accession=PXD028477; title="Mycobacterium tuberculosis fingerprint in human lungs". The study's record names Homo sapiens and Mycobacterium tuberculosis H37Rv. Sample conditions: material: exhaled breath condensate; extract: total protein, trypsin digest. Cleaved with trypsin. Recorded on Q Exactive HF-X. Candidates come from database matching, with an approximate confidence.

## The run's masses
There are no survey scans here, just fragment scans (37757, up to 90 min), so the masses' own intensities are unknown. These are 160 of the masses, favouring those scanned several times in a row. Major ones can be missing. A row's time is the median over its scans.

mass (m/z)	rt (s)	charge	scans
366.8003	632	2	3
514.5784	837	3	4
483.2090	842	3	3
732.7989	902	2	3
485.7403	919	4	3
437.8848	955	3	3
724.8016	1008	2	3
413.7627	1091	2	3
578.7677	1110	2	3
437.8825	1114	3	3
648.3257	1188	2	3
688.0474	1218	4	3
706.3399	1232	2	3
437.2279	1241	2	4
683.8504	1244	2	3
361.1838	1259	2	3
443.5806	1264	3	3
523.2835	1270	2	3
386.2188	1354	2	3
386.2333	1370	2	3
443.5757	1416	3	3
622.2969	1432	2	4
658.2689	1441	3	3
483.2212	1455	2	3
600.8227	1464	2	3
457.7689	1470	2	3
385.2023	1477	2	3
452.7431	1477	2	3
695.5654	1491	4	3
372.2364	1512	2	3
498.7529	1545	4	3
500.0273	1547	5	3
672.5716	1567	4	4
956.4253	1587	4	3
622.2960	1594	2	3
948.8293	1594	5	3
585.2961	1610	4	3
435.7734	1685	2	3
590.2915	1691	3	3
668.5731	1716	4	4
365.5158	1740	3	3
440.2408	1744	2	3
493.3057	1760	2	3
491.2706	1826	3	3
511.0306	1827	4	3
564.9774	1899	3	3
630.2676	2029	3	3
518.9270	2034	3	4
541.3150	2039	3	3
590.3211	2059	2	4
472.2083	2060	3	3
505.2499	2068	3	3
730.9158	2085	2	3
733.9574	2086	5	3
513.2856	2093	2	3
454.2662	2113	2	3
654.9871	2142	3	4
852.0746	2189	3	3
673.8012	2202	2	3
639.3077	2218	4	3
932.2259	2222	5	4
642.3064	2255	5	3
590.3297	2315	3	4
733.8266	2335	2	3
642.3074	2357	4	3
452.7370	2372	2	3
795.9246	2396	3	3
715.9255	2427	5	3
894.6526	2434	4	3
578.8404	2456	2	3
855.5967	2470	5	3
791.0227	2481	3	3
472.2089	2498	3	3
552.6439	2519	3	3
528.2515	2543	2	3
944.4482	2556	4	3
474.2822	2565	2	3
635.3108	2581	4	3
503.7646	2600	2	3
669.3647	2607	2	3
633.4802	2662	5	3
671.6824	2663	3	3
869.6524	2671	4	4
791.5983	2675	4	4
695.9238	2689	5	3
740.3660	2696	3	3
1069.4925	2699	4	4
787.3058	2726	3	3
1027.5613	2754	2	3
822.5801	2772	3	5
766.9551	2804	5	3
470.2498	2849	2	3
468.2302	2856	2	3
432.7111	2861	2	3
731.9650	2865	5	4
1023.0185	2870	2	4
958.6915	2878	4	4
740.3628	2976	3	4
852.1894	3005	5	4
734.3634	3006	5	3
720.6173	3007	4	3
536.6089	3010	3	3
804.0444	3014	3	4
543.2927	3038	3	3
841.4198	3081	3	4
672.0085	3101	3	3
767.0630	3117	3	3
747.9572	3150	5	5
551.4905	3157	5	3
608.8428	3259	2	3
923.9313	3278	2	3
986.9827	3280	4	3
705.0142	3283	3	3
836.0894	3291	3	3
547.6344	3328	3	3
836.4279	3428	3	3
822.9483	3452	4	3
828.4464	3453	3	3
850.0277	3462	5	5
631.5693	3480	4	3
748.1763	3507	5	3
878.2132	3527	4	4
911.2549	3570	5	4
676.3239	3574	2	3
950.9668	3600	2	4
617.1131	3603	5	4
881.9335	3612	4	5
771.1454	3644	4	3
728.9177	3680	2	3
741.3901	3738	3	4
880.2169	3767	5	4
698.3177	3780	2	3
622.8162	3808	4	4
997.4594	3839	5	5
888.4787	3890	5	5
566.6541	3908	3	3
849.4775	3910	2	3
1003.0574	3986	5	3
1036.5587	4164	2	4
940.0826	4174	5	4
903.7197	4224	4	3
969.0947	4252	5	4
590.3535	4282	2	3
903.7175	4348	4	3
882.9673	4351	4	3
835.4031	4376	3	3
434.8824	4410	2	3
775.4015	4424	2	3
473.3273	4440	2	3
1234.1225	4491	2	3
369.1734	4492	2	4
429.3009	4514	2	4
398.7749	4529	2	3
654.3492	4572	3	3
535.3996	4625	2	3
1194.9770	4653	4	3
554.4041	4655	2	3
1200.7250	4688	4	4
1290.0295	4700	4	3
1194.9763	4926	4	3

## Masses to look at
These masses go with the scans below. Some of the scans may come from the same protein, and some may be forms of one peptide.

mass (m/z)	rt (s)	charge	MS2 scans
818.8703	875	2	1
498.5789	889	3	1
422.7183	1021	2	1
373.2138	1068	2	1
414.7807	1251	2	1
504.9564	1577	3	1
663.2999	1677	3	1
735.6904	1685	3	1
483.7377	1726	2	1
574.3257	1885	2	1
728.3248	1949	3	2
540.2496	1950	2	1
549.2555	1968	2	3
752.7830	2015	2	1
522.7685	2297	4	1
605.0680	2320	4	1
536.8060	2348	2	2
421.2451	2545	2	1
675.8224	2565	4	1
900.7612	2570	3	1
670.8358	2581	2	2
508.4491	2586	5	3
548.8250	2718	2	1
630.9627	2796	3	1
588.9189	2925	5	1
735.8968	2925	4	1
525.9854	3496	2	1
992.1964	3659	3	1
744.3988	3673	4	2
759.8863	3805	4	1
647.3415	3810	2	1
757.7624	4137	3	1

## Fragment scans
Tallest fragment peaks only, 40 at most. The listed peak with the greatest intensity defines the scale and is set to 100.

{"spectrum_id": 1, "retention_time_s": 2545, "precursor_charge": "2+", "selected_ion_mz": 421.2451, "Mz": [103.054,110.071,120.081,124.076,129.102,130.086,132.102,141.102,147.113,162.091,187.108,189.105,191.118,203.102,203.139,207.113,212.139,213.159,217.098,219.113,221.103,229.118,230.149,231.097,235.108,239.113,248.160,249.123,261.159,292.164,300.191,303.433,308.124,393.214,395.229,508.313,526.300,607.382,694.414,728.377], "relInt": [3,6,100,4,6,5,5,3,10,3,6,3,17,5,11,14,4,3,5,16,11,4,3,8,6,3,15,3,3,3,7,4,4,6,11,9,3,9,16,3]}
Labelled peaks:
- 120.08: imm(F)
- 129.10: y(1)-18
- 130.09: y(1)-17
- 147.11: y(1)
- 187.11: int. SV
- 207.11: a(2)
- 213.16: int. VL
- 217.10: b(2)-18
- 230.15: y(2)-18
- 235.11: b(2)
- 248.16: y(2)
- 249.12: int. FT
- 261.16: int. LF
- 300.19: int. SVL
- 395.23: y(3)
- 508.31: y(4)
- 607.38: y(5)
- 694.41: y(6)
Match: FSVLFTK
Estimated confidence: almost certain, 99%

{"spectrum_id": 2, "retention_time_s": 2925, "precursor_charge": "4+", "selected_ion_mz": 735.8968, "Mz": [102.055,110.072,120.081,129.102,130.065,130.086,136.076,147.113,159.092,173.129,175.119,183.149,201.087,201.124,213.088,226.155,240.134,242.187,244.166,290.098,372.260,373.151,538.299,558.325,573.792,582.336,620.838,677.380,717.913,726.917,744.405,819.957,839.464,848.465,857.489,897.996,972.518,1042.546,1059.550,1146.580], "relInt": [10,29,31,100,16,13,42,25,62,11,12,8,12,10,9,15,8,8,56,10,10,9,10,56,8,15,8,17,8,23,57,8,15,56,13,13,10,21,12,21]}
Labelled peaks:
- 102.06: a(1)
- 110.07: imm(H)
- 129.10: y(1)-18
- 130.09: y(1)-17
- 136.08: imm(Y)
- 147.11: y(1)
- 159.09: imm(W)
- 201.09: b(2)
- 226.16: y(2)-18
- 242.19: int. LK
- 244.17: y(2)
- 290.10: int. SSD
- 372.26: y(3)
- 373.15: int. WGE
- 558.33: y(5)
- 573.79: y(10)(2+)
- 620.84: b(11)(2+)
- 677.38: b(12)(2+)
- 717.91: b(13)-18(2+)
- 726.92: b(13)(2+)
- 744.41: y(6)
- 819.96: b(14)(2+)
- 848.47: b(15)(2+)
- 857.49: y(7)
- 898.00: b(16)(2+)
- 972.52: y(8)
- 1042.55: b(19)(2+)
- 1059.55: y(9)
- 1146.58: y(10)
Match: EALKLKEGAHYLVWGVSSDLWGEKPK
Estimated confidence: almost certain, 99%

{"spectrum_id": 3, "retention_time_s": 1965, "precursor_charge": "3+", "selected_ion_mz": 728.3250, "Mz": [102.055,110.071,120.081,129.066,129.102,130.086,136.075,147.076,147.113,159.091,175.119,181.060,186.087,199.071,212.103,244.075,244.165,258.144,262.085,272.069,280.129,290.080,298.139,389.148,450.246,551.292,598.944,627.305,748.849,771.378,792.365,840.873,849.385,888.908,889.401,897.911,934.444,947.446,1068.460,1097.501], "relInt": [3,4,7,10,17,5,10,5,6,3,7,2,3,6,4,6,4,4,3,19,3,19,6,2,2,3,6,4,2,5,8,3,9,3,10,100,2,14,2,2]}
Labelled peaks:
- 102.06: a(1)
- 120.08: imm(F)
- 129.07: int. GA
- 136.08: imm(Y)
- 175.12: y(1)
- 212.10: int. PN
- 262.09: a(2)
- 272.07: b(2)-18
- 290.08: b(2)
- 389.15: b(3)
- 450.25: y(4)
- 551.29: y(5)
- 598.94: y(15)(3+)
- 627.31: y(10)(2+)
- 748.85: y(12)(2+)
- 771.38: y(7)
- 792.37: y(13)(2+)
- 840.87: y(14)-17(2+)
- 849.39: y(14)(2+)
- 888.91: y(15)-18(2+)
- 889.40: y(15)-17(2+)
- 897.91: y(15)(2+)
- 934.44: y(8)
- 947.45: y(16)(2+)
- 1068.46: b(9)-18
- 1097.50: y(9)
Match: EC(cam)VPNSNERYYGYTGAFR
Estimated confidence: almost certain, 99%

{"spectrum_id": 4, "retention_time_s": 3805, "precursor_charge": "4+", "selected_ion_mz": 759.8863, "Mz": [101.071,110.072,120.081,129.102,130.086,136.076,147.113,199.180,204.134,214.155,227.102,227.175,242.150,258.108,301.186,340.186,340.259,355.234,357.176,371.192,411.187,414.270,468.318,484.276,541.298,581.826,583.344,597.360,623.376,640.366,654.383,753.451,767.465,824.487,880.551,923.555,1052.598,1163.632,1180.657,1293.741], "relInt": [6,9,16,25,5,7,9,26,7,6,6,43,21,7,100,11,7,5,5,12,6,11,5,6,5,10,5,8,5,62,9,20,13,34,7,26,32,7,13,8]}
Labelled peaks:
- 101.07: a(1)
- 110.07: imm(H)
- 120.08: imm(F)
- 129.10: y(1)-18
- 130.09: y(1)-17
- 147.11: y(1)
- 214.16: a(2)
- 242.15: b(2)
Match: QLMEVFKFDTISEKTSDQIHFFFAK
Estimated confidence: about even, 60%
From: Antithrombin-III (SERPINC1, P01008), if the peptide is right
Further peaks fit a co-eluting peptide: LLLQEVALPEIPGK/2 at m/z 760.46, with y(2) 204.13, b(2) 227.18, y(3) 301.19, b(3) 340.26, y(4) 414.27, b(4) 468.32, b(5) 597.36, y(6) 640.37, y(7) 753.45, b(7) 767.47, y(8) 824.49, b(8) 880.55, y(9) 923.56, y(10) 1052.60, y(11) 1180.66, y(12) 1293.74

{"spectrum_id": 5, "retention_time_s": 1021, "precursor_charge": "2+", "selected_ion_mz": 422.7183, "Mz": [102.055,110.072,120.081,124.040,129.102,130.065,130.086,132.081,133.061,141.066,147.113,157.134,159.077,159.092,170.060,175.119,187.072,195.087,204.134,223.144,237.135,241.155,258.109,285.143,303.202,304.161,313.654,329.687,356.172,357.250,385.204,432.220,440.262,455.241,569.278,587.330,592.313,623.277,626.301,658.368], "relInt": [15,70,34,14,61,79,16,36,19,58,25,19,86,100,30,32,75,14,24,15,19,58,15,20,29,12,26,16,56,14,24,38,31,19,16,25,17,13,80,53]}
Labelled peaks:
- 102.06: imm(E)
- 110.07: imm(H)
- 120.08: imm(F)
- 129.10: y(1)-18
- 130.09: y(1)-17
- 147.11: y(1)
- 159.08: a(2)
- 187.07: b(2)
- 204.13: y(2)
- 258.11: b(3)
- 303.20: y(3)
- 329.69: y(6)(2+)
- 356.17: int. AFH
- 385.20: y(7)-18(2+)
- 440.26: y(4)
- 455.24: int. AFHV
- 587.33: y(5)
- 658.37: y(6)
Match: GEAFHVGK
Estimated confidence: almost certain, 99%

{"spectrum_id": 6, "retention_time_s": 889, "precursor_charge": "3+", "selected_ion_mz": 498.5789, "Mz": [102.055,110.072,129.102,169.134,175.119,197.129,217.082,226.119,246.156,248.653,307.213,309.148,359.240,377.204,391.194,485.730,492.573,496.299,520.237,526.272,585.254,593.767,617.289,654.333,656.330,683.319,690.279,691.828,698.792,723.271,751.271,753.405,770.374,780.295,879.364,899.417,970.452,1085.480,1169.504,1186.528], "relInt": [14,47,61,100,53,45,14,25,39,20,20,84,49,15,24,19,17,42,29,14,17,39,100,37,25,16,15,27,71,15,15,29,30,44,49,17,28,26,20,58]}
Labelled peaks: -
Match: no peptide assigned

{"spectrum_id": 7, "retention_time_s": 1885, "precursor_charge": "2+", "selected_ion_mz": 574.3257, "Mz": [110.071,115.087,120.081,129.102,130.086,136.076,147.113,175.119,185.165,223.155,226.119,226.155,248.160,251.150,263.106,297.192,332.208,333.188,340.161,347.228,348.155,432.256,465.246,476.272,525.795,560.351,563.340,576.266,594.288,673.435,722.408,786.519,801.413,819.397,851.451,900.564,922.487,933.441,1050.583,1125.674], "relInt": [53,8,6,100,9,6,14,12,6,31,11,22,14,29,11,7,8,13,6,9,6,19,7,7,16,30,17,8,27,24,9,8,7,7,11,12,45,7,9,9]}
Labelled peaks:
- 120.08: imm(F)
- 129.10: y(1)-18
- 130.09: y(1)-17
- 147.11: y(1)
- 226.16: b(2)
- 248.16: y(2)
- 297.19: b(3)
- 347.23: y(3)
- 348.16: int. AEF
- 476.27: y(4)
- 525.80: y(9)(2+)
- 722.41: y(6)
- 801.41: b(7)
- 851.45: y(7)
- 922.49: y(8)
- 1050.58: y(9)
Match: PKAEFVEVTK
Estimated confidence: highly likely, 90%

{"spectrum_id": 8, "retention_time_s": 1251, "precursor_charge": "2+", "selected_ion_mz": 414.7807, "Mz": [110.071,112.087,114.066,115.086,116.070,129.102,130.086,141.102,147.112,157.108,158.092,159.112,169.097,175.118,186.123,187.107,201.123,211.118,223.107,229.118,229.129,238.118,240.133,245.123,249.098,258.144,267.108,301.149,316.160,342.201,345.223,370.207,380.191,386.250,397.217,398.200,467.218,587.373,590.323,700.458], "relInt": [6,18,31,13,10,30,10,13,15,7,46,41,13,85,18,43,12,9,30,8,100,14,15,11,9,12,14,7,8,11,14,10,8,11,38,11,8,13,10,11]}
Labelled peaks:
- 129.10: y(1)-18
- 130.09: y(1)-17
- 147.11: y(1)
- 587.37: y(5)
- 700.46: y(6)
Match: KIVELVK
Estimated confidence: more likely than not, 65%

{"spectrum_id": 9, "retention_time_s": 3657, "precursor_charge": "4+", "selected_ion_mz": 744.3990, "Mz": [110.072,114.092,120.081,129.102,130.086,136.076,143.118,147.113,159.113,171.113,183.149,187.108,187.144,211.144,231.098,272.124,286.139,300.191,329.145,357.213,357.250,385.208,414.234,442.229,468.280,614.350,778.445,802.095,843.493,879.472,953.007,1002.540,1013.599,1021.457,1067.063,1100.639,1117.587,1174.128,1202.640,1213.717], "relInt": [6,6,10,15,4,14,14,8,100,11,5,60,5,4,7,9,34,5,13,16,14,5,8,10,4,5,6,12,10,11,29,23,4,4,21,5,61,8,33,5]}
Labelled peaks:
- 120.08: imm(F)
- 129.10: y(1)-18
- 130.09: y(1)-17
- 143.12: int. LG-28
- 147.11: y(1)
- 159.11: a(2)
- 171.11: int. LG
- 183.15: int. PL-28
- 187.11: b(2)
- 211.14: int. PL
- 231.10: int. TE
- 272.12: int. GDV
- 286.14: int. LGD
- 300.19: b(3)
- 329.15: int. GDVG
- 357.21: b(4)
- 357.25: y(3)
- 385.21: int. VLGD
- 468.28: y(4)-17
- 614.35: y(5)
- 778.45: y(14)(2+)
- 802.10: y(22)(3+)
- 843.49: y(7)
- 879.47: y(16)(2+)
- 953.01: y(17)(2+)
- 1002.54: y(18)(2+)
- 1013.60: y(9)
- 1067.06: y(19)(2+)
- 1100.64: y(10)
- 1117.59: y(20)(2+)
- 1174.13: y(21)(2+)
- 1202.64: y(22)(2+)
- 1213.72: y(11)
Match: SVLGDVGITEVFSDRADLSGITKEQPLK
Estimated confidence: almost certain, 99%

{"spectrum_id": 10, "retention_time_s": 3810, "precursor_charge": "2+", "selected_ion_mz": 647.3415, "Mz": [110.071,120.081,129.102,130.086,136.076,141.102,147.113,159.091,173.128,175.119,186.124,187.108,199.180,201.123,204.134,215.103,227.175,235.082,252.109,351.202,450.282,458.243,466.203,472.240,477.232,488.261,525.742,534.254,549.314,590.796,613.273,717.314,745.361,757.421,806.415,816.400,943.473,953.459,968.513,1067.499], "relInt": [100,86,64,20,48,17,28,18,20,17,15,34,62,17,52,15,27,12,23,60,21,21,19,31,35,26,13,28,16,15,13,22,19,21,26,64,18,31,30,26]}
Labelled peaks:
- 110.07: imm(H)
- 120.08: imm(F)
- 129.10: y(1)-18
- 130.09: y(1)-17
- 147.11: y(1)
- 186.12: y(2)-18
- 187.11: y(2)-17
- 199.18: a(2)
- 204.13: y(2)
- 227.18: b(2)
- 252.11: int. NH
- 351.20: y(3)
- 466.20: int. HAQE
- 472.24: b(8)(2+)
- 477.23: y(8)(2+)
- 488.26: y(4)
- 525.74: y(9)-17(2+)
- 534.25: y(9)(2+)
- 549.31: b(5)
- 590.80: y(10)(2+)
- 745.36: y(6)
- 806.42: b(7)
- 816.40: y(7)
- 943.47: b(8)
- 953.46: y(8)
- 1067.50: y(9)
Match: LLNHAQEHFGK
Estimated confidence: almost certain, 99%

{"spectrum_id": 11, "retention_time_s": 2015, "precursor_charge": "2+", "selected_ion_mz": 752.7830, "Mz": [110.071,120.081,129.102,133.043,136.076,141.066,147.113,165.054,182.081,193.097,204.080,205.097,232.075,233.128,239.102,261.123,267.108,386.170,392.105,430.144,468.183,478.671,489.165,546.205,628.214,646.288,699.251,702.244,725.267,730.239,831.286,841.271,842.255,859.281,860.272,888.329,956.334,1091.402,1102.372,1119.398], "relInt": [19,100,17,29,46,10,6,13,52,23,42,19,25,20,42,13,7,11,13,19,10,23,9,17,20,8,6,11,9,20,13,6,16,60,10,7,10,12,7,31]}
Labelled peaks:
- 110.07: imm(H)
- 120.08: imm(F)
- 133.04: a(1)
- 136.08: imm(Y)
- 182.08: y(1)
- 204.08: a(2)
- 205.10: int. FG
- 232.08: b(2)
- 233.13: int. PY-28
- 239.10: y(2)
- 261.12: int. PY
- 267.11: int. HE
- 386.17: y(3)
- 392.11: b(3)
- 430.14: b(7)(2+)
- 468.18: int. SNHE
- 478.67: b(8)(2+)
- 646.29: y(5)
- 702.24: a(6)
- 730.24: b(6)
- 831.29: a(7)
- 841.27: b(7)-18
- 842.26: b(7)-17
- 859.28: b(7)
- 956.33: b(8)
- 1091.40: a(9)
- 1102.37: b(9)-17
- 1119.40: b(9)
Match: C(cam)AC(cam)SNHEPYFGY
Estimated confidence: almost certain, 99%

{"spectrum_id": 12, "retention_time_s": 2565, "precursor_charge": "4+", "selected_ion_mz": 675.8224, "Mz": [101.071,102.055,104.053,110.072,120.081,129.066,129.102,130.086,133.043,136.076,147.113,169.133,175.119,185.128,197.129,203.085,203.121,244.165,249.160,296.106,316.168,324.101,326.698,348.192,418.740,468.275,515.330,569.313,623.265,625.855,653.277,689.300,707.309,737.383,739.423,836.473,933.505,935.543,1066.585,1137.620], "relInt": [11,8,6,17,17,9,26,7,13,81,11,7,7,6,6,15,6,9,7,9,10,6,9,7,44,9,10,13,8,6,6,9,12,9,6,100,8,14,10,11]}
Labelled peaks:
- 101.07: imm(Q)
- 102.06: imm(E)
- 104.05: imm(M)
- 110.07: imm(H)
- 133.04: imm(C(cam))
- 136.08: imm(Y)
- 169.13: int. VP-28
- 175.12: y(1)
- 185.13: int. LA
- 197.13: int. VP
- 203.09: int. AM
- 296.11: int. C(cam)Y-28
- 316.17: int. LAM
- 324.10: int. C(cam)Y
- 326.70: y(6)(2+)
- 348.19: int. YLA
- 418.74: y(8)(2+)
- 468.28: y(9)(2+)
- 515.33: y(5)
- 569.31: y(11)(2+)
- 625.86: y(12)(2+)
- 689.30: b(5)-18
- 707.31: b(5)
- 739.42: y(7)
- 836.47: y(8)
- 935.54: y(9)
- 1066.59: y(10)
- 1137.62: y(11)
Match: K(hex)SVDDYQEC(cam)YLAMVPSHAVVAR
Estimated confidence: less likely, 25%

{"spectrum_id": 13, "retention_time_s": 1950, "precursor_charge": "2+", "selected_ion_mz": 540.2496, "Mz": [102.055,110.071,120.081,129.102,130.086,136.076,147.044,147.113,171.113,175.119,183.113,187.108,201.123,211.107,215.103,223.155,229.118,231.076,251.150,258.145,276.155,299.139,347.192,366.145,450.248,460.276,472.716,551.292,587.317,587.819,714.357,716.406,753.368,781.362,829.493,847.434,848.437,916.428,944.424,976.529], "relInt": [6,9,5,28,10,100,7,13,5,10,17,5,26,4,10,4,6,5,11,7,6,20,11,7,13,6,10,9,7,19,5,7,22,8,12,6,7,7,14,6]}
Labelled peaks: -
Match: unassigned

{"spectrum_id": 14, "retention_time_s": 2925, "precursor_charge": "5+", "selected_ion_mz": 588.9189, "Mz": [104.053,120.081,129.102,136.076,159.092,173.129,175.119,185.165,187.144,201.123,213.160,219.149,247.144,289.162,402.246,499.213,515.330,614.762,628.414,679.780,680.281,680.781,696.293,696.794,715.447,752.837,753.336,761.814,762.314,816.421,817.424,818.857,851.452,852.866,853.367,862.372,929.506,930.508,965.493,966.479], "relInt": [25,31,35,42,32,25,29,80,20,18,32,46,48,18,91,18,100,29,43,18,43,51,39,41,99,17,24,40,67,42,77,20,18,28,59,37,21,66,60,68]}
Labelled peaks:
- 129.10: y(1)-18
- 136.08: imm(Y)
- 159.09: imm(W)
Match: EALKLKEGAHYLVWGVSSDLWGEKPK
Estimated confidence: about even, 60%

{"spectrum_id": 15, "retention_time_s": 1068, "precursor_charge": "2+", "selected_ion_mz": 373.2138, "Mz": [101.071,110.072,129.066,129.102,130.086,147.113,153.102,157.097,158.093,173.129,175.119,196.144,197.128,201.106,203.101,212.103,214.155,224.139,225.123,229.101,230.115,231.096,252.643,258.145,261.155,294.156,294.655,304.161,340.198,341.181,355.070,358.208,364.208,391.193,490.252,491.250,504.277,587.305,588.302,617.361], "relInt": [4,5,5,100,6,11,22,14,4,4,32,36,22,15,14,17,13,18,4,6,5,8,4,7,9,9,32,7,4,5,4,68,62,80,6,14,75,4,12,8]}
Labelled peaks:
- 101.07: a(2)
- 129.07: b(2)
- 158.09: y(1)-17
- 175.12: y(1)
- 214.16: a(3)
- 224.14: b(3)-18
- 252.64: y(4)(2+)
- 304.16: y(2)
- 364.21: parent-18(2+)
- 391.19: y(3)
- 504.28: y(4)
- 617.36: y(5)
Match: GALLSER
Estimated confidence: highly likely, 95%
From: Alanine dehydrogenase (ald, P9WQB1, Mycobacterium tuberculosis)

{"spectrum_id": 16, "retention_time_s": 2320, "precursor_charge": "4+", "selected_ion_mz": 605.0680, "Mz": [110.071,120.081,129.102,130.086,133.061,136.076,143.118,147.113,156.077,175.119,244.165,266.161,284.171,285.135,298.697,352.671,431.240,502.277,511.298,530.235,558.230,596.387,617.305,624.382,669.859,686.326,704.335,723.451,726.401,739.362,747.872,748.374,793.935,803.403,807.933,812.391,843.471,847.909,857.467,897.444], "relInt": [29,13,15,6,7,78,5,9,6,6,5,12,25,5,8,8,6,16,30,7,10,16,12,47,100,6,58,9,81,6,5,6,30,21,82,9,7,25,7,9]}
Labelled peaks:
- 110.07: imm(H)
- 120.08: imm(F)
- 129.10: y(1)-18
- 130.09: y(1)-17
- 136.08: imm(Y)
- 147.11: y(1)
- 266.16: y(2)-18
- 284.17: y(2)
- 285.14: int. FH
- 352.67: y(6)(2+)
- 431.24: y(3)
- 502.28: y(4)
- 511.30: b(5)
- 596.39: a(6)
- 617.31: y(5)
- 624.38: b(6)
- 669.86: b(13)(2+)
- 686.33: y(6)-18
- 704.34: y(6)
- 723.45: b(7)
- 726.40: b(14)(2+)
- 739.36: y(13)-17(2+)
- 747.87: y(13)(2+)
- 748.37: y(13)(2+) M+1
- 803.40: y(7)
- 807.93: b(15)(2+)
- 812.39: y(14)(2+)
- 847.91: y(15)(2+)
- 857.47: b(16)(2+)
- 897.44: y(16)(2+)
Match: SRLPGIVAEGRSDLYVSDAFHK
Estimated confidence: almost certain, 99%

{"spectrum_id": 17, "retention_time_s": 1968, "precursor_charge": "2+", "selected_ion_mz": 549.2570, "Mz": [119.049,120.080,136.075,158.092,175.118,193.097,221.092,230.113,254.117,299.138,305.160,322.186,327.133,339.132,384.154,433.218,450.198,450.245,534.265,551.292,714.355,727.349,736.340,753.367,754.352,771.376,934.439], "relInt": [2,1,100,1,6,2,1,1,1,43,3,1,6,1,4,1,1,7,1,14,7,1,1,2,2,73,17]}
Compared with scan 3, the neutral mass is about 1085.45 Da lighter. Shared peaks include that scan's y(1), y(4), y(5), y(7) and y(8).
Labelled peaks:
- 120.08: imm(F)
- 136.08: imm(Y)
- 158.09: y(1)-17
- 175.12: y(1)
- 193.10: int. YG-28
- 221.09: int. YG
- 230.11: int. TGA
- 299.14: a(2)
- 305.16: y(2)-17
- 322.19: y(2)
- 327.13: b(2)
- 384.15: b(3)
- 433.22: y(4)-17
- 450.25: y(4)
- 534.27: y(5)-17
- 551.29: y(5)
- 714.36: y(6)
- 753.37: y(7)-18
- 754.35: y(7)-17
- 771.38: y(7)
- 934.44: y(8)
Match: YYGYTGAFR
Estimated confidence: almost certain, 99%

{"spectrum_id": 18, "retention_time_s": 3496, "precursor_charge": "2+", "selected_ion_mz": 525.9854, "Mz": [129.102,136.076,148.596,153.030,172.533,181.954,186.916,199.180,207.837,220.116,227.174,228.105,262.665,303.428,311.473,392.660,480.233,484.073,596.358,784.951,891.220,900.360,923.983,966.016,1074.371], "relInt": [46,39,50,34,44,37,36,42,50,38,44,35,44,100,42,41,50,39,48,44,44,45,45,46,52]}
Labelled peaks: -
Match: no reliable match

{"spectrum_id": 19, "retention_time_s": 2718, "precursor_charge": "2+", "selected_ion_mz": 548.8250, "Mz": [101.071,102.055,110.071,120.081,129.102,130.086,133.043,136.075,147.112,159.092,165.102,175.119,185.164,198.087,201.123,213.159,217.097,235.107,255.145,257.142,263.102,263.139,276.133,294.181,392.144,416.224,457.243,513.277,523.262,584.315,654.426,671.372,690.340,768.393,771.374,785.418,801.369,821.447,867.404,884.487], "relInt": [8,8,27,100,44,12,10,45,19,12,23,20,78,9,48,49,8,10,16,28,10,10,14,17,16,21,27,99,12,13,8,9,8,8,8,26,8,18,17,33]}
Labelled peaks:
- 120.08: imm(F)
- 129.10: y(1)-18
- 130.09: y(1)-17
- 136.08: imm(Y)
- 147.11: y(1)
- 185.16: a(2)
- 213.16: b(2)
- 294.18: y(2)
- 457.24: y(3)
- 671.37: y(5)
- 768.39: y(6)-17
- 785.42: y(6)
- 884.49: y(7)
Match: VLVNTIYFK
Estimated confidence: almost certain, 99%
From: Antithrombin-III (SERPINC1, P01008)

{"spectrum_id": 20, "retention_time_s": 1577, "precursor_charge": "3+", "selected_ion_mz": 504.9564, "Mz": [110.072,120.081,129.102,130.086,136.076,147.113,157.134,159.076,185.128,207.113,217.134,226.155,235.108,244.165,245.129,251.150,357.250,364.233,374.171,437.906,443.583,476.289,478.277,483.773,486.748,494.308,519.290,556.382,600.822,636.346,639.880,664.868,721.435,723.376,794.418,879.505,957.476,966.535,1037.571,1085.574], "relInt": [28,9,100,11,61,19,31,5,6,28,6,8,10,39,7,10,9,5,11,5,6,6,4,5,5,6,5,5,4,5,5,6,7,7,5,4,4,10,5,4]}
Labelled peaks:
- 110.07: imm(H)
- 120.08: imm(F)
- 129.10: y(1)-18
- 130.09: y(1)-17
- 136.08: imm(Y)
- 147.11: y(1)
- 226.16: y(2)-18
- 244.17: y(2)
- 357.25: y(3)
- 364.23: int. LHL
- 494.31: y(4)
Match: N(-nh3)FYKKLELHLPK
Estimated confidence: less likely, 35%
Close rivals: ALDLSMRQQILPK (less likely, 10%)
The evidence is split between these peptides.
From: Kallistatin (SERPINA4, P29622), if the peptide is right

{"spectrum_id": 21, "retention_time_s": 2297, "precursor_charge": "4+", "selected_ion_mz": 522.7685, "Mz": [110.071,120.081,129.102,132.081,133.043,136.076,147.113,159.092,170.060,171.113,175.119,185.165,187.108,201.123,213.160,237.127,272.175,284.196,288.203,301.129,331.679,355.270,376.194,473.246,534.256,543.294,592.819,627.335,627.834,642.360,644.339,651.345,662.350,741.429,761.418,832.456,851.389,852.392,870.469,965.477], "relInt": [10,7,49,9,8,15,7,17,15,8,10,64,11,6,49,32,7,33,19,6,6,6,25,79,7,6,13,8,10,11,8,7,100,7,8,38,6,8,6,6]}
Labelled peaks:
- 133.04: imm(C(cam))
- 159.09: imm(W)
- 175.12: y(1)
- 237.13: y(5)(2+)
- 376.19: y(4)
- 473.25: y(5)
- 543.29: b(4)
- 592.82: b(10)(2+)
- 642.36: b(5)
- 741.43: b(6)
- 870.47: b(7)
Match: KIWDVVEKADIGC(cam)TPGSGR
Estimated confidence: highly likely, 90%

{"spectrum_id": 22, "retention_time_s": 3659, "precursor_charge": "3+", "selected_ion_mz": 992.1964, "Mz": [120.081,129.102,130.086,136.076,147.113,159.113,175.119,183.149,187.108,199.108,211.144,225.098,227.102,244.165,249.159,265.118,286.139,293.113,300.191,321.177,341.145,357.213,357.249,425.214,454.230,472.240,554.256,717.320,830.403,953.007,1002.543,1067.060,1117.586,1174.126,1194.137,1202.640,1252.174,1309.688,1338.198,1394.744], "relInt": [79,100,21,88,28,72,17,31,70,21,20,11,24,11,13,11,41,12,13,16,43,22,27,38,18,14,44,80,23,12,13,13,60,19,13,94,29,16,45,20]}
Same neutral mass as scan 9, at another charge and at about the same time. Shared peaks include scan 9's y(1), y(3), y(17)(2+), y(18)(2+), y(19)(2+), y(20)(2+), y(21)(2+) and y(22)(2+).
Labelled peaks:
- 120.08: imm(F)
- 129.10: y(1)-18
- 130.09: y(1)-17
- 147.11: y(1)
- 159.11: a(2)
- 183.15: int. PL-28
- 187.11: b(2)
- 211.14: int. PL
- 286.14: int. LGD
- 300.19: b(3)
- 357.21: b(4)
- 357.25: y(3)
- 454.23: b(5)-18
- 472.24: b(5)
- 953.01: y(17)(2+)
- 1002.54: y(18)(2+)
- 1067.06: y(19)(2+)
- 1117.59: y(20)(2+)
- 1174.13: y(21)(2+)
- 1194.14: y(22)-17(2+)
- 1202.64: y(22)(2+)
- 1252.17: y(23)(2+)
- 1338.20: y(25)(2+)
- 1394.74: y(26)(2+)
Match: SVLGDVGITEVFSDRADLSGITKEQPLK
Estimated confidence: highly likely, 90%

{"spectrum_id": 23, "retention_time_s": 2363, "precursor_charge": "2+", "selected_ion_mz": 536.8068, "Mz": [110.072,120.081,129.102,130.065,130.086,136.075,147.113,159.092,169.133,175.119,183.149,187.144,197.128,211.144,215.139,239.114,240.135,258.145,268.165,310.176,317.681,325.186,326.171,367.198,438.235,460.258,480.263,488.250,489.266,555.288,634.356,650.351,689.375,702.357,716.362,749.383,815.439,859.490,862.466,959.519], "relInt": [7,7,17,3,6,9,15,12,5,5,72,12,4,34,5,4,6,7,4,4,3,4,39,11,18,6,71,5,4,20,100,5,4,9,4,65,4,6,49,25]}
Labelled peaks:
- 129.10: y(1)-18
- 130.09: y(1)-17
- 136.08: imm(Y)
- 147.11: y(1)
- 169.13: int. PV-28
- 183.15: a(2)
- 197.13: int. PV
- 211.14: b(2)
- 268.17: int. PVA
- 310.18: y(2)
- 317.68: y(6)(2+)
- 325.19: int. PVAG
- 326.17: int. PLD
- 367.20: y(3)
- 438.24: y(4)
- 480.26: y(9)(2+)
- 488.25: int. PVAGY
- 634.36: y(6)
- 749.38: y(7)
- 862.47: y(8)
- 959.52: y(9)
Match: IPLDPVAGYK
Estimated confidence: almost certain, 99%

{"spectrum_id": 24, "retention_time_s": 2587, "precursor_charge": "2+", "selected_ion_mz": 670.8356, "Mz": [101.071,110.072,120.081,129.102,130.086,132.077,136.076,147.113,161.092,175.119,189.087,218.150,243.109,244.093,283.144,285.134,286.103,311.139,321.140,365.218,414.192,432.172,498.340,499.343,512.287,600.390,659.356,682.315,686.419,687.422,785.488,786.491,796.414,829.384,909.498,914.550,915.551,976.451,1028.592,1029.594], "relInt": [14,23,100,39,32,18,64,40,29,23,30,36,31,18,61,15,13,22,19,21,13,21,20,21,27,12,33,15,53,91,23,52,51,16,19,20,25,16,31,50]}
Labelled peaks:
- 101.07: imm(Q)
- 110.07: imm(H)
- 120.08: imm(F)
- 129.10: y(1)-18
- 130.09: y(1)-17
- 147.11: y(1)
- 161.09: a(2)
- 189.09: b(2)
- 218.15: y(2)
- 244.09: int. DQ
- 285.13: int. HF
- 286.10: b(3)-18
- 365.22: y(3)
- 432.17: b(4)
- 512.29: y(4)
- 659.36: y(5)
- 682.32: b(6)
- 796.41: y(6)
- 829.38: b(7)
- 909.50: y(7)
- 976.45: b(8)
Match: TSDQIHFFFAK
Estimated confidence: almost certain, 99%
From: Antithrombin-III (SERPINC1, P01008)

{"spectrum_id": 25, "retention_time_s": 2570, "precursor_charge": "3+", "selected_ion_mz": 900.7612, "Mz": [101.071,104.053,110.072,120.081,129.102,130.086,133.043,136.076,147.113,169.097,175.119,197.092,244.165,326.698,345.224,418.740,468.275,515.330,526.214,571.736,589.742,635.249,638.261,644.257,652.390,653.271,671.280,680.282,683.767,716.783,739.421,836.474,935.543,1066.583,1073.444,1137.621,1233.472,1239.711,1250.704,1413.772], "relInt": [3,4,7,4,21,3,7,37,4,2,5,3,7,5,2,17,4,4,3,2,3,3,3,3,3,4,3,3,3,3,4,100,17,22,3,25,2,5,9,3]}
Labelled peaks:
- 101.07: imm(Q)
- 104.05: imm(M)
- 110.07: imm(H)
- 133.04: imm(C(cam))
- 136.08: imm(Y)
- 175.12: y(1)
- 326.70: y(6)(2+)
- 345.22: y(3)
- 418.74: y(8)(2+)
- 468.28: y(9)(2+)
- 515.33: y(5)
- 635.25: b(9)-18(2+)
- 644.26: b(9)(2+)
- 652.39: y(6)
- 716.78: b(10)-18(2+)
- 739.42: y(7)
- 836.47: y(8)
- 935.54: y(9)
- 1066.58: y(10)
- 1137.62: y(11)
- 1250.70: y(12)
- 1413.77: y(13)
Match: K(hex)SVDDYQEC(cam)YLAMVPSHAVVAR
Estimated confidence: more likely than not, 65%

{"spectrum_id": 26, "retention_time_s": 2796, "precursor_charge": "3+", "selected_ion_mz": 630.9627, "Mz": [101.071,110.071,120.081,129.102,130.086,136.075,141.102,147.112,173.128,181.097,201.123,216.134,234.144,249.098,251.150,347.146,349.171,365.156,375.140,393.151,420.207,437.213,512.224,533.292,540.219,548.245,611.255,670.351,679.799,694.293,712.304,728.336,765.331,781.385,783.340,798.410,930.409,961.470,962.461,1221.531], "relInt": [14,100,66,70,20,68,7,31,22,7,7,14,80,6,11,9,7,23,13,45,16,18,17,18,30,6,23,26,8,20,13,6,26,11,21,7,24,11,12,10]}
Labelled peaks:
- 101.07: imm(Q)
- 110.07: imm(H)
- 120.08: imm(F)
- 129.10: y(1)-18
- 130.09: y(1)-17
- 136.08: imm(Y)
- 147.11: y(1)
- 216.13: y(2)-18
- 234.14: y(2)
- 251.15: int. HL
- 349.17: y(3)
- 365.16: a(4)
- 375.14: b(4)-18
- 393.15: b(4)
- 420.21: y(4)
- 437.21: int. HLAD
- 512.22: a(5)
- 533.29: y(5)
- 540.22: b(5)
- 611.26: b(6)
- 670.35: y(6)
- 679.80: b(12)(2+)
- 694.29: b(7)-18
- 712.30: b(7)
- 765.33: b(8)-18
- 781.39: y(7)-17
- 783.34: b(8)
- 798.41: y(7)
- 930.41: b(9)
- 961.47: y(8)
- 1221.53: b(11)
Match: AN(-nh3)SHFATAFYQHLADSK
Estimated confidence: more likely than not, 70%

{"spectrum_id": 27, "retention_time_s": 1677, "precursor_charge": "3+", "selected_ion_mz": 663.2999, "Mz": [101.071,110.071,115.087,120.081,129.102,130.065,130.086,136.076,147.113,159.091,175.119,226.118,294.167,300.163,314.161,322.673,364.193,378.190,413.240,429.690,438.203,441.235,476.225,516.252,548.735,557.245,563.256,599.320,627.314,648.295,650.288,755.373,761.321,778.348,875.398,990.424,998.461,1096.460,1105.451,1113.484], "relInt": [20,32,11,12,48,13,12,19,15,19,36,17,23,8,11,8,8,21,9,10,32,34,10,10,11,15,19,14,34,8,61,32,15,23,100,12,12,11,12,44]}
Labelled peaks:
- 101.07: imm(Q)
- 110.07: imm(H)
- 120.08: imm(F)
- 159.09: imm(W)
- 175.12: y(1)
- 226.12: int. PQ
- 294.17: b(2)
- 314.16: b(4)(2+)
- 378.19: b(5)(2+)
- 413.24: a(3)
- 429.69: y(7)-17(2+)
- 438.20: y(7)(2+)
- 441.24: b(3)
- 476.23: y(3)
- 548.74: b(8)-17(2+)
- 557.25: b(8)(2+)
- 563.26: y(4)
- 599.32: a(4)
- 627.31: b(4)
- 650.29: y(5)
- 755.37: b(5)
- 761.32: y(6)-17
- 778.35: y(6)
- 875.40: y(7)
- 990.42: y(8)
- 998.46: b(7)
- 1096.46: b(8)-17
- 1105.45: y(9)
- 1113.48: b(8)
Match: RHFWQQDDPQSSWDR
Estimated confidence: almost certain, 99%

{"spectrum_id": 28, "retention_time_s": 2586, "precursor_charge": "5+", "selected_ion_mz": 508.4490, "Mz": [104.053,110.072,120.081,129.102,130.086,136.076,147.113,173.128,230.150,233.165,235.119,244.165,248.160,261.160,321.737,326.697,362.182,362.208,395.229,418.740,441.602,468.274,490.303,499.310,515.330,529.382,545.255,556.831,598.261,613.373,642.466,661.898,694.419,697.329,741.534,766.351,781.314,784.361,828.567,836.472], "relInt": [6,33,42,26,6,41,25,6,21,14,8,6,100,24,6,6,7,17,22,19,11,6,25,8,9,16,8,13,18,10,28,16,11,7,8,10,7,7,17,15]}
Labelled peaks:
- 104.05: imm(M)
- 110.07: imm(H)
- 136.08: imm(Y)
- 326.70: y(6)(2+)
- 418.74: y(8)(2+)
- 468.27: y(9)(2+)
- 515.33: y(5)
- 545.26: b(5)
- 836.47: y(8)
Match: KSVDDYQEC(cam)YLAMVPSHAVVAR
Estimated confidence: about even, 60%

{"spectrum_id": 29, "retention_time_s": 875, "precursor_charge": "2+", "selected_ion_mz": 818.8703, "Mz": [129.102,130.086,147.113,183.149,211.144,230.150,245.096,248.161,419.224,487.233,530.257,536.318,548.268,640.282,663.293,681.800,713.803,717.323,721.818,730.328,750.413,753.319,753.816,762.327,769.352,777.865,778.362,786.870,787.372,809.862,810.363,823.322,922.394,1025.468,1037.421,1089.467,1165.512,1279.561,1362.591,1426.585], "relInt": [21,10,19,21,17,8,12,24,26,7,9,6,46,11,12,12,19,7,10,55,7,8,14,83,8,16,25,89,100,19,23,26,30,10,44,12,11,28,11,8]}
Labelled peaks:
- 129.10: y(1)-18
- 130.09: y(1)-17
- 147.11: y(1)
- 183.15: a(2)
- 211.14: b(2)
- 230.15: y(2)-18
- 245.10: int. PM(ox)
- 248.16: y(2)
- 419.22: y(4)
- 487.23: int. PM(ox)NK
- 530.26: y(5)-18
- 536.32: b(5)-64
- 548.27: y(5)
- 640.28: y(11)(2+)
- 663.29: y(6)
- 681.80: y(12)-64(2+)
- 713.80: y(12)(2+)
- 730.33: y(13)-64(2+)
- 750.41: b(7)-64
- 753.32: y(13)-18(2+)
- 753.82: y(13)-17(2+)
- 762.33: y(13)(2+)
- 786.87: parent-64(2+)
- 787.37: parent-64(2+) M+1
- 809.86: parent-18(2+)
- 810.36: parent-17(2+)
- 823.32: y(7)
- 922.39: y(8)
- 1025.47: b(9)-64
- 1037.42: y(9)
- 1089.47: b(9)
- 1165.51: y(10)
- 1279.56: y(11)
- 1362.59: y(12)-64
- 1426.59: y(12)
Match: LPM(ox)NKDVC(cam)DEGNTK
Estimated confidence: almost certain, 99%

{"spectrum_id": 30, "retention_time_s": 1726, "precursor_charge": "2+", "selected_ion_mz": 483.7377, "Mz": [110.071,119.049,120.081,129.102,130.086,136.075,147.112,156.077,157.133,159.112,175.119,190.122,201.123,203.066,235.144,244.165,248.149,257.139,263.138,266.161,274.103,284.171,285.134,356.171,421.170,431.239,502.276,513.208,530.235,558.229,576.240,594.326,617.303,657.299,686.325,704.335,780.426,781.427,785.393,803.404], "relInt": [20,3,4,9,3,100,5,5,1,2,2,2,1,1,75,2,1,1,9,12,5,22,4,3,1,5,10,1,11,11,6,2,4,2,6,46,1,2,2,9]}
Against scan 16, this peptide measures about 1450.78 Da lighter. Shared peaks include that scan's y(1), y(2), y(3), y(4), y(5), y(6) and y(7).
Labelled peaks:
- 110.07: imm(H)
- 120.08: imm(F)
- 129.10: y(1)-18
- 130.09: y(1)-17
- 136.08: imm(Y)
- 147.11: y(1)
- 203.07: int. SD
- 235.14: a(2)
- 257.14: int. FH-28
- 263.14: b(2)
- 266.16: y(2)-18
- 274.10: int. SDA
- 284.17: y(2)
- 285.13: int. FH
- 356.17: int. AFH
- 421.17: int. SDAF
- 431.24: y(3)
- 502.28: y(4)
- 617.30: y(5)
- 686.33: y(6)-18
- 704.34: y(6)
- 785.39: y(7)-18
- 803.40: y(7)
Match: YVSDAFHK
Estimated confidence: almost certain, 99%
From: Antithrombin-III (SERPINC1, P01008)

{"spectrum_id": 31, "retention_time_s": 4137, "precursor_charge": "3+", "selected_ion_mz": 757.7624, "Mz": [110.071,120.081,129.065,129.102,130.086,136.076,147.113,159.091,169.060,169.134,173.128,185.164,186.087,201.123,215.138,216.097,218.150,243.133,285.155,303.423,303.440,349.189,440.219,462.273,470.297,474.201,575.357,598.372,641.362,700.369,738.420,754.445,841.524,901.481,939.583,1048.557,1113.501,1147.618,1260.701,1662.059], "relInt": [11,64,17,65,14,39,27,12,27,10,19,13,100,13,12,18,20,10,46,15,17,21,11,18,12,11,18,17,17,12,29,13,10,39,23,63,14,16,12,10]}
Labelled peaks:
- 120.08: imm(F)
- 129.10: y(1)-18
- 130.09: y(1)-17
- 136.08: imm(Y)
- 147.11: y(1)
- 169.06: b(2)-17
- 186.09: b(2)
- 201.12: y(2)-17
- 215.14: int. EL-28
- 218.15: y(2)
- 243.13: int. EL
- 285.16: b(3)
- 349.19: y(3)
- 440.22: int. YYL
- 462.27: y(4)
- 470.30: int. LKDL
- 474.20: int. FYY
- 575.36: y(5)
- 641.36: b(6)
- 738.42: y(6)
- 754.45: b(7)
- 901.48: y(7)
- 1048.56: y(8)
- 1147.62: y(9)
- 1260.70: y(10)
Match: GQVLKDLKELVFYYLIMAK
Estimated confidence: almost certain, 99%

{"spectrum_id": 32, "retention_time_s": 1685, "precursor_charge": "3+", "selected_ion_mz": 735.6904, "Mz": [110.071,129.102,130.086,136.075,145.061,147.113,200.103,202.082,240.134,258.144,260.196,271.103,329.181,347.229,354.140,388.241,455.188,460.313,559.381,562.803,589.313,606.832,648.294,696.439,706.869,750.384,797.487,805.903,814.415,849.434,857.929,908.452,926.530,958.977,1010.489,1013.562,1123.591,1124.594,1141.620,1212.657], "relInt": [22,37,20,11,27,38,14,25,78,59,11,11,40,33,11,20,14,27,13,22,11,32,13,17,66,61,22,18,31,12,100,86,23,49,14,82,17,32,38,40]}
Labelled peaks:
- 145.06: b(2)
- 202.08: b(3)
- 271.10: b(4)-18
- 388.24: y(3)
- 706.87: y(12)(2+)
- 750.38: y(13)(2+)
- 805.90: y(14)-17(2+)
- 814.42: y(14)(2+)
- 857.93: y(15)(2+)
- 908.45: y(16)(2+)
- 958.98: y(17)(2+)
Match: SGGSTTSQSPLLETC(cam)VPDRGR
Estimated confidence: highly likely, 90%
Further peaks fit a co-eluting peptide: GSIAQSETHVLSIK/2 at m/z 735.40, with y(1) 147.11, b(3) 258.14, y(2) 260.20, b(4) 329.18, y(3) 347.23, y(4) 460.31, y(5) 559.38, y(6) 696.44, y(7) 797.49, y(8) 926.53, b(10) 1010.49, y(9) 1013.56, y(10) 1141.62, y(11) 1212.66

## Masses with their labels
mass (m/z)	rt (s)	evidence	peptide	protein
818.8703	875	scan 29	LPM(ox)NKDVC(cam)DEGNTK	-
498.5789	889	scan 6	not assigned	-
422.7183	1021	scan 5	GEAFHVGK	-
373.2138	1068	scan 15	GALLSER	ald
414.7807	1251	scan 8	KIVELVK (uncertain)	-
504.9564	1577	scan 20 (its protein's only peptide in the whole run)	N(-nh3)FYKKLELHLPK (only a guess)	SERPINA4, if the peptide is right (rests on one peptide)
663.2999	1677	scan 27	RHFWQQDDPQSSWDR	-
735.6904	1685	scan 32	SGGSTTSQSPLLETC(cam)VPDRGR	-
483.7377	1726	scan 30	YVSDAFHK	SERPINC1
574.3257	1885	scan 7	PKAEFVEVTK	-
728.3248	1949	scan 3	EC(cam)VPNSNERYYGYTGAFR	-
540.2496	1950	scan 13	not assigned	-
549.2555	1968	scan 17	YYGYTGAFR	-
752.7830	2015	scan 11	C(cam)AC(cam)SNHEPYFGY	-
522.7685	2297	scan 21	KIWDVVEKADIGC(cam)TPGSGR	-
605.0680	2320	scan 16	SRLPGIVAEGRSDLYVSDAFHK	-
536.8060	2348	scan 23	IPLDPVAGYK	-
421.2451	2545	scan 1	FSVLFTK	-
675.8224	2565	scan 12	K(hex)SVDDYQEC(cam)YLAMVPSHAVVAR (only a guess)	-
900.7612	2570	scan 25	K(hex)SVDDYQEC(cam)YLAMVPSHAVVAR (uncertain)	-
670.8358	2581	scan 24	TSDQIHFFFAK	SERPINC1
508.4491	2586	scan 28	KSVDDYQEC(cam)YLAMVPSHAVVAR (uncertain)	-
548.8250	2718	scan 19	VLVNTIYFK	SERPINC1
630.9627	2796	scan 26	AN(-nh3)SHFATAFYQHLADSK (uncertain)	-
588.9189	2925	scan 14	EALKLKEGAHYLVWGVSSDLWGEKPK (uncertain)	-
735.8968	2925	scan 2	EALKLKEGAHYLVWGVSSDLWGEKPK	-
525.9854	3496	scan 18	not assigned	-
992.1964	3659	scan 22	SVLGDVGITEVFSDRADLSGITKEQPLK	-
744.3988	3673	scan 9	SVLGDVGITEVFSDRADLSGITKEQPLK	-
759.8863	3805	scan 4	QLMEVFKFDTISEKTSDQIHFFFAK (uncertain)	SERPINC1, if the peptide is right
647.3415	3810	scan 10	LLNHAQEHFGK	-
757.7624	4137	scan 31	GQVLKDLKELVFYYLIMAK	-

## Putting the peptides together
- Scans 19, 24 and 30: 3 peptides of Antithrombin-III (SERPINC1, P01008). These scans cover residues 147-157, 246-254 and 395-402 of its 464 residues. Scan 4 may belong here too.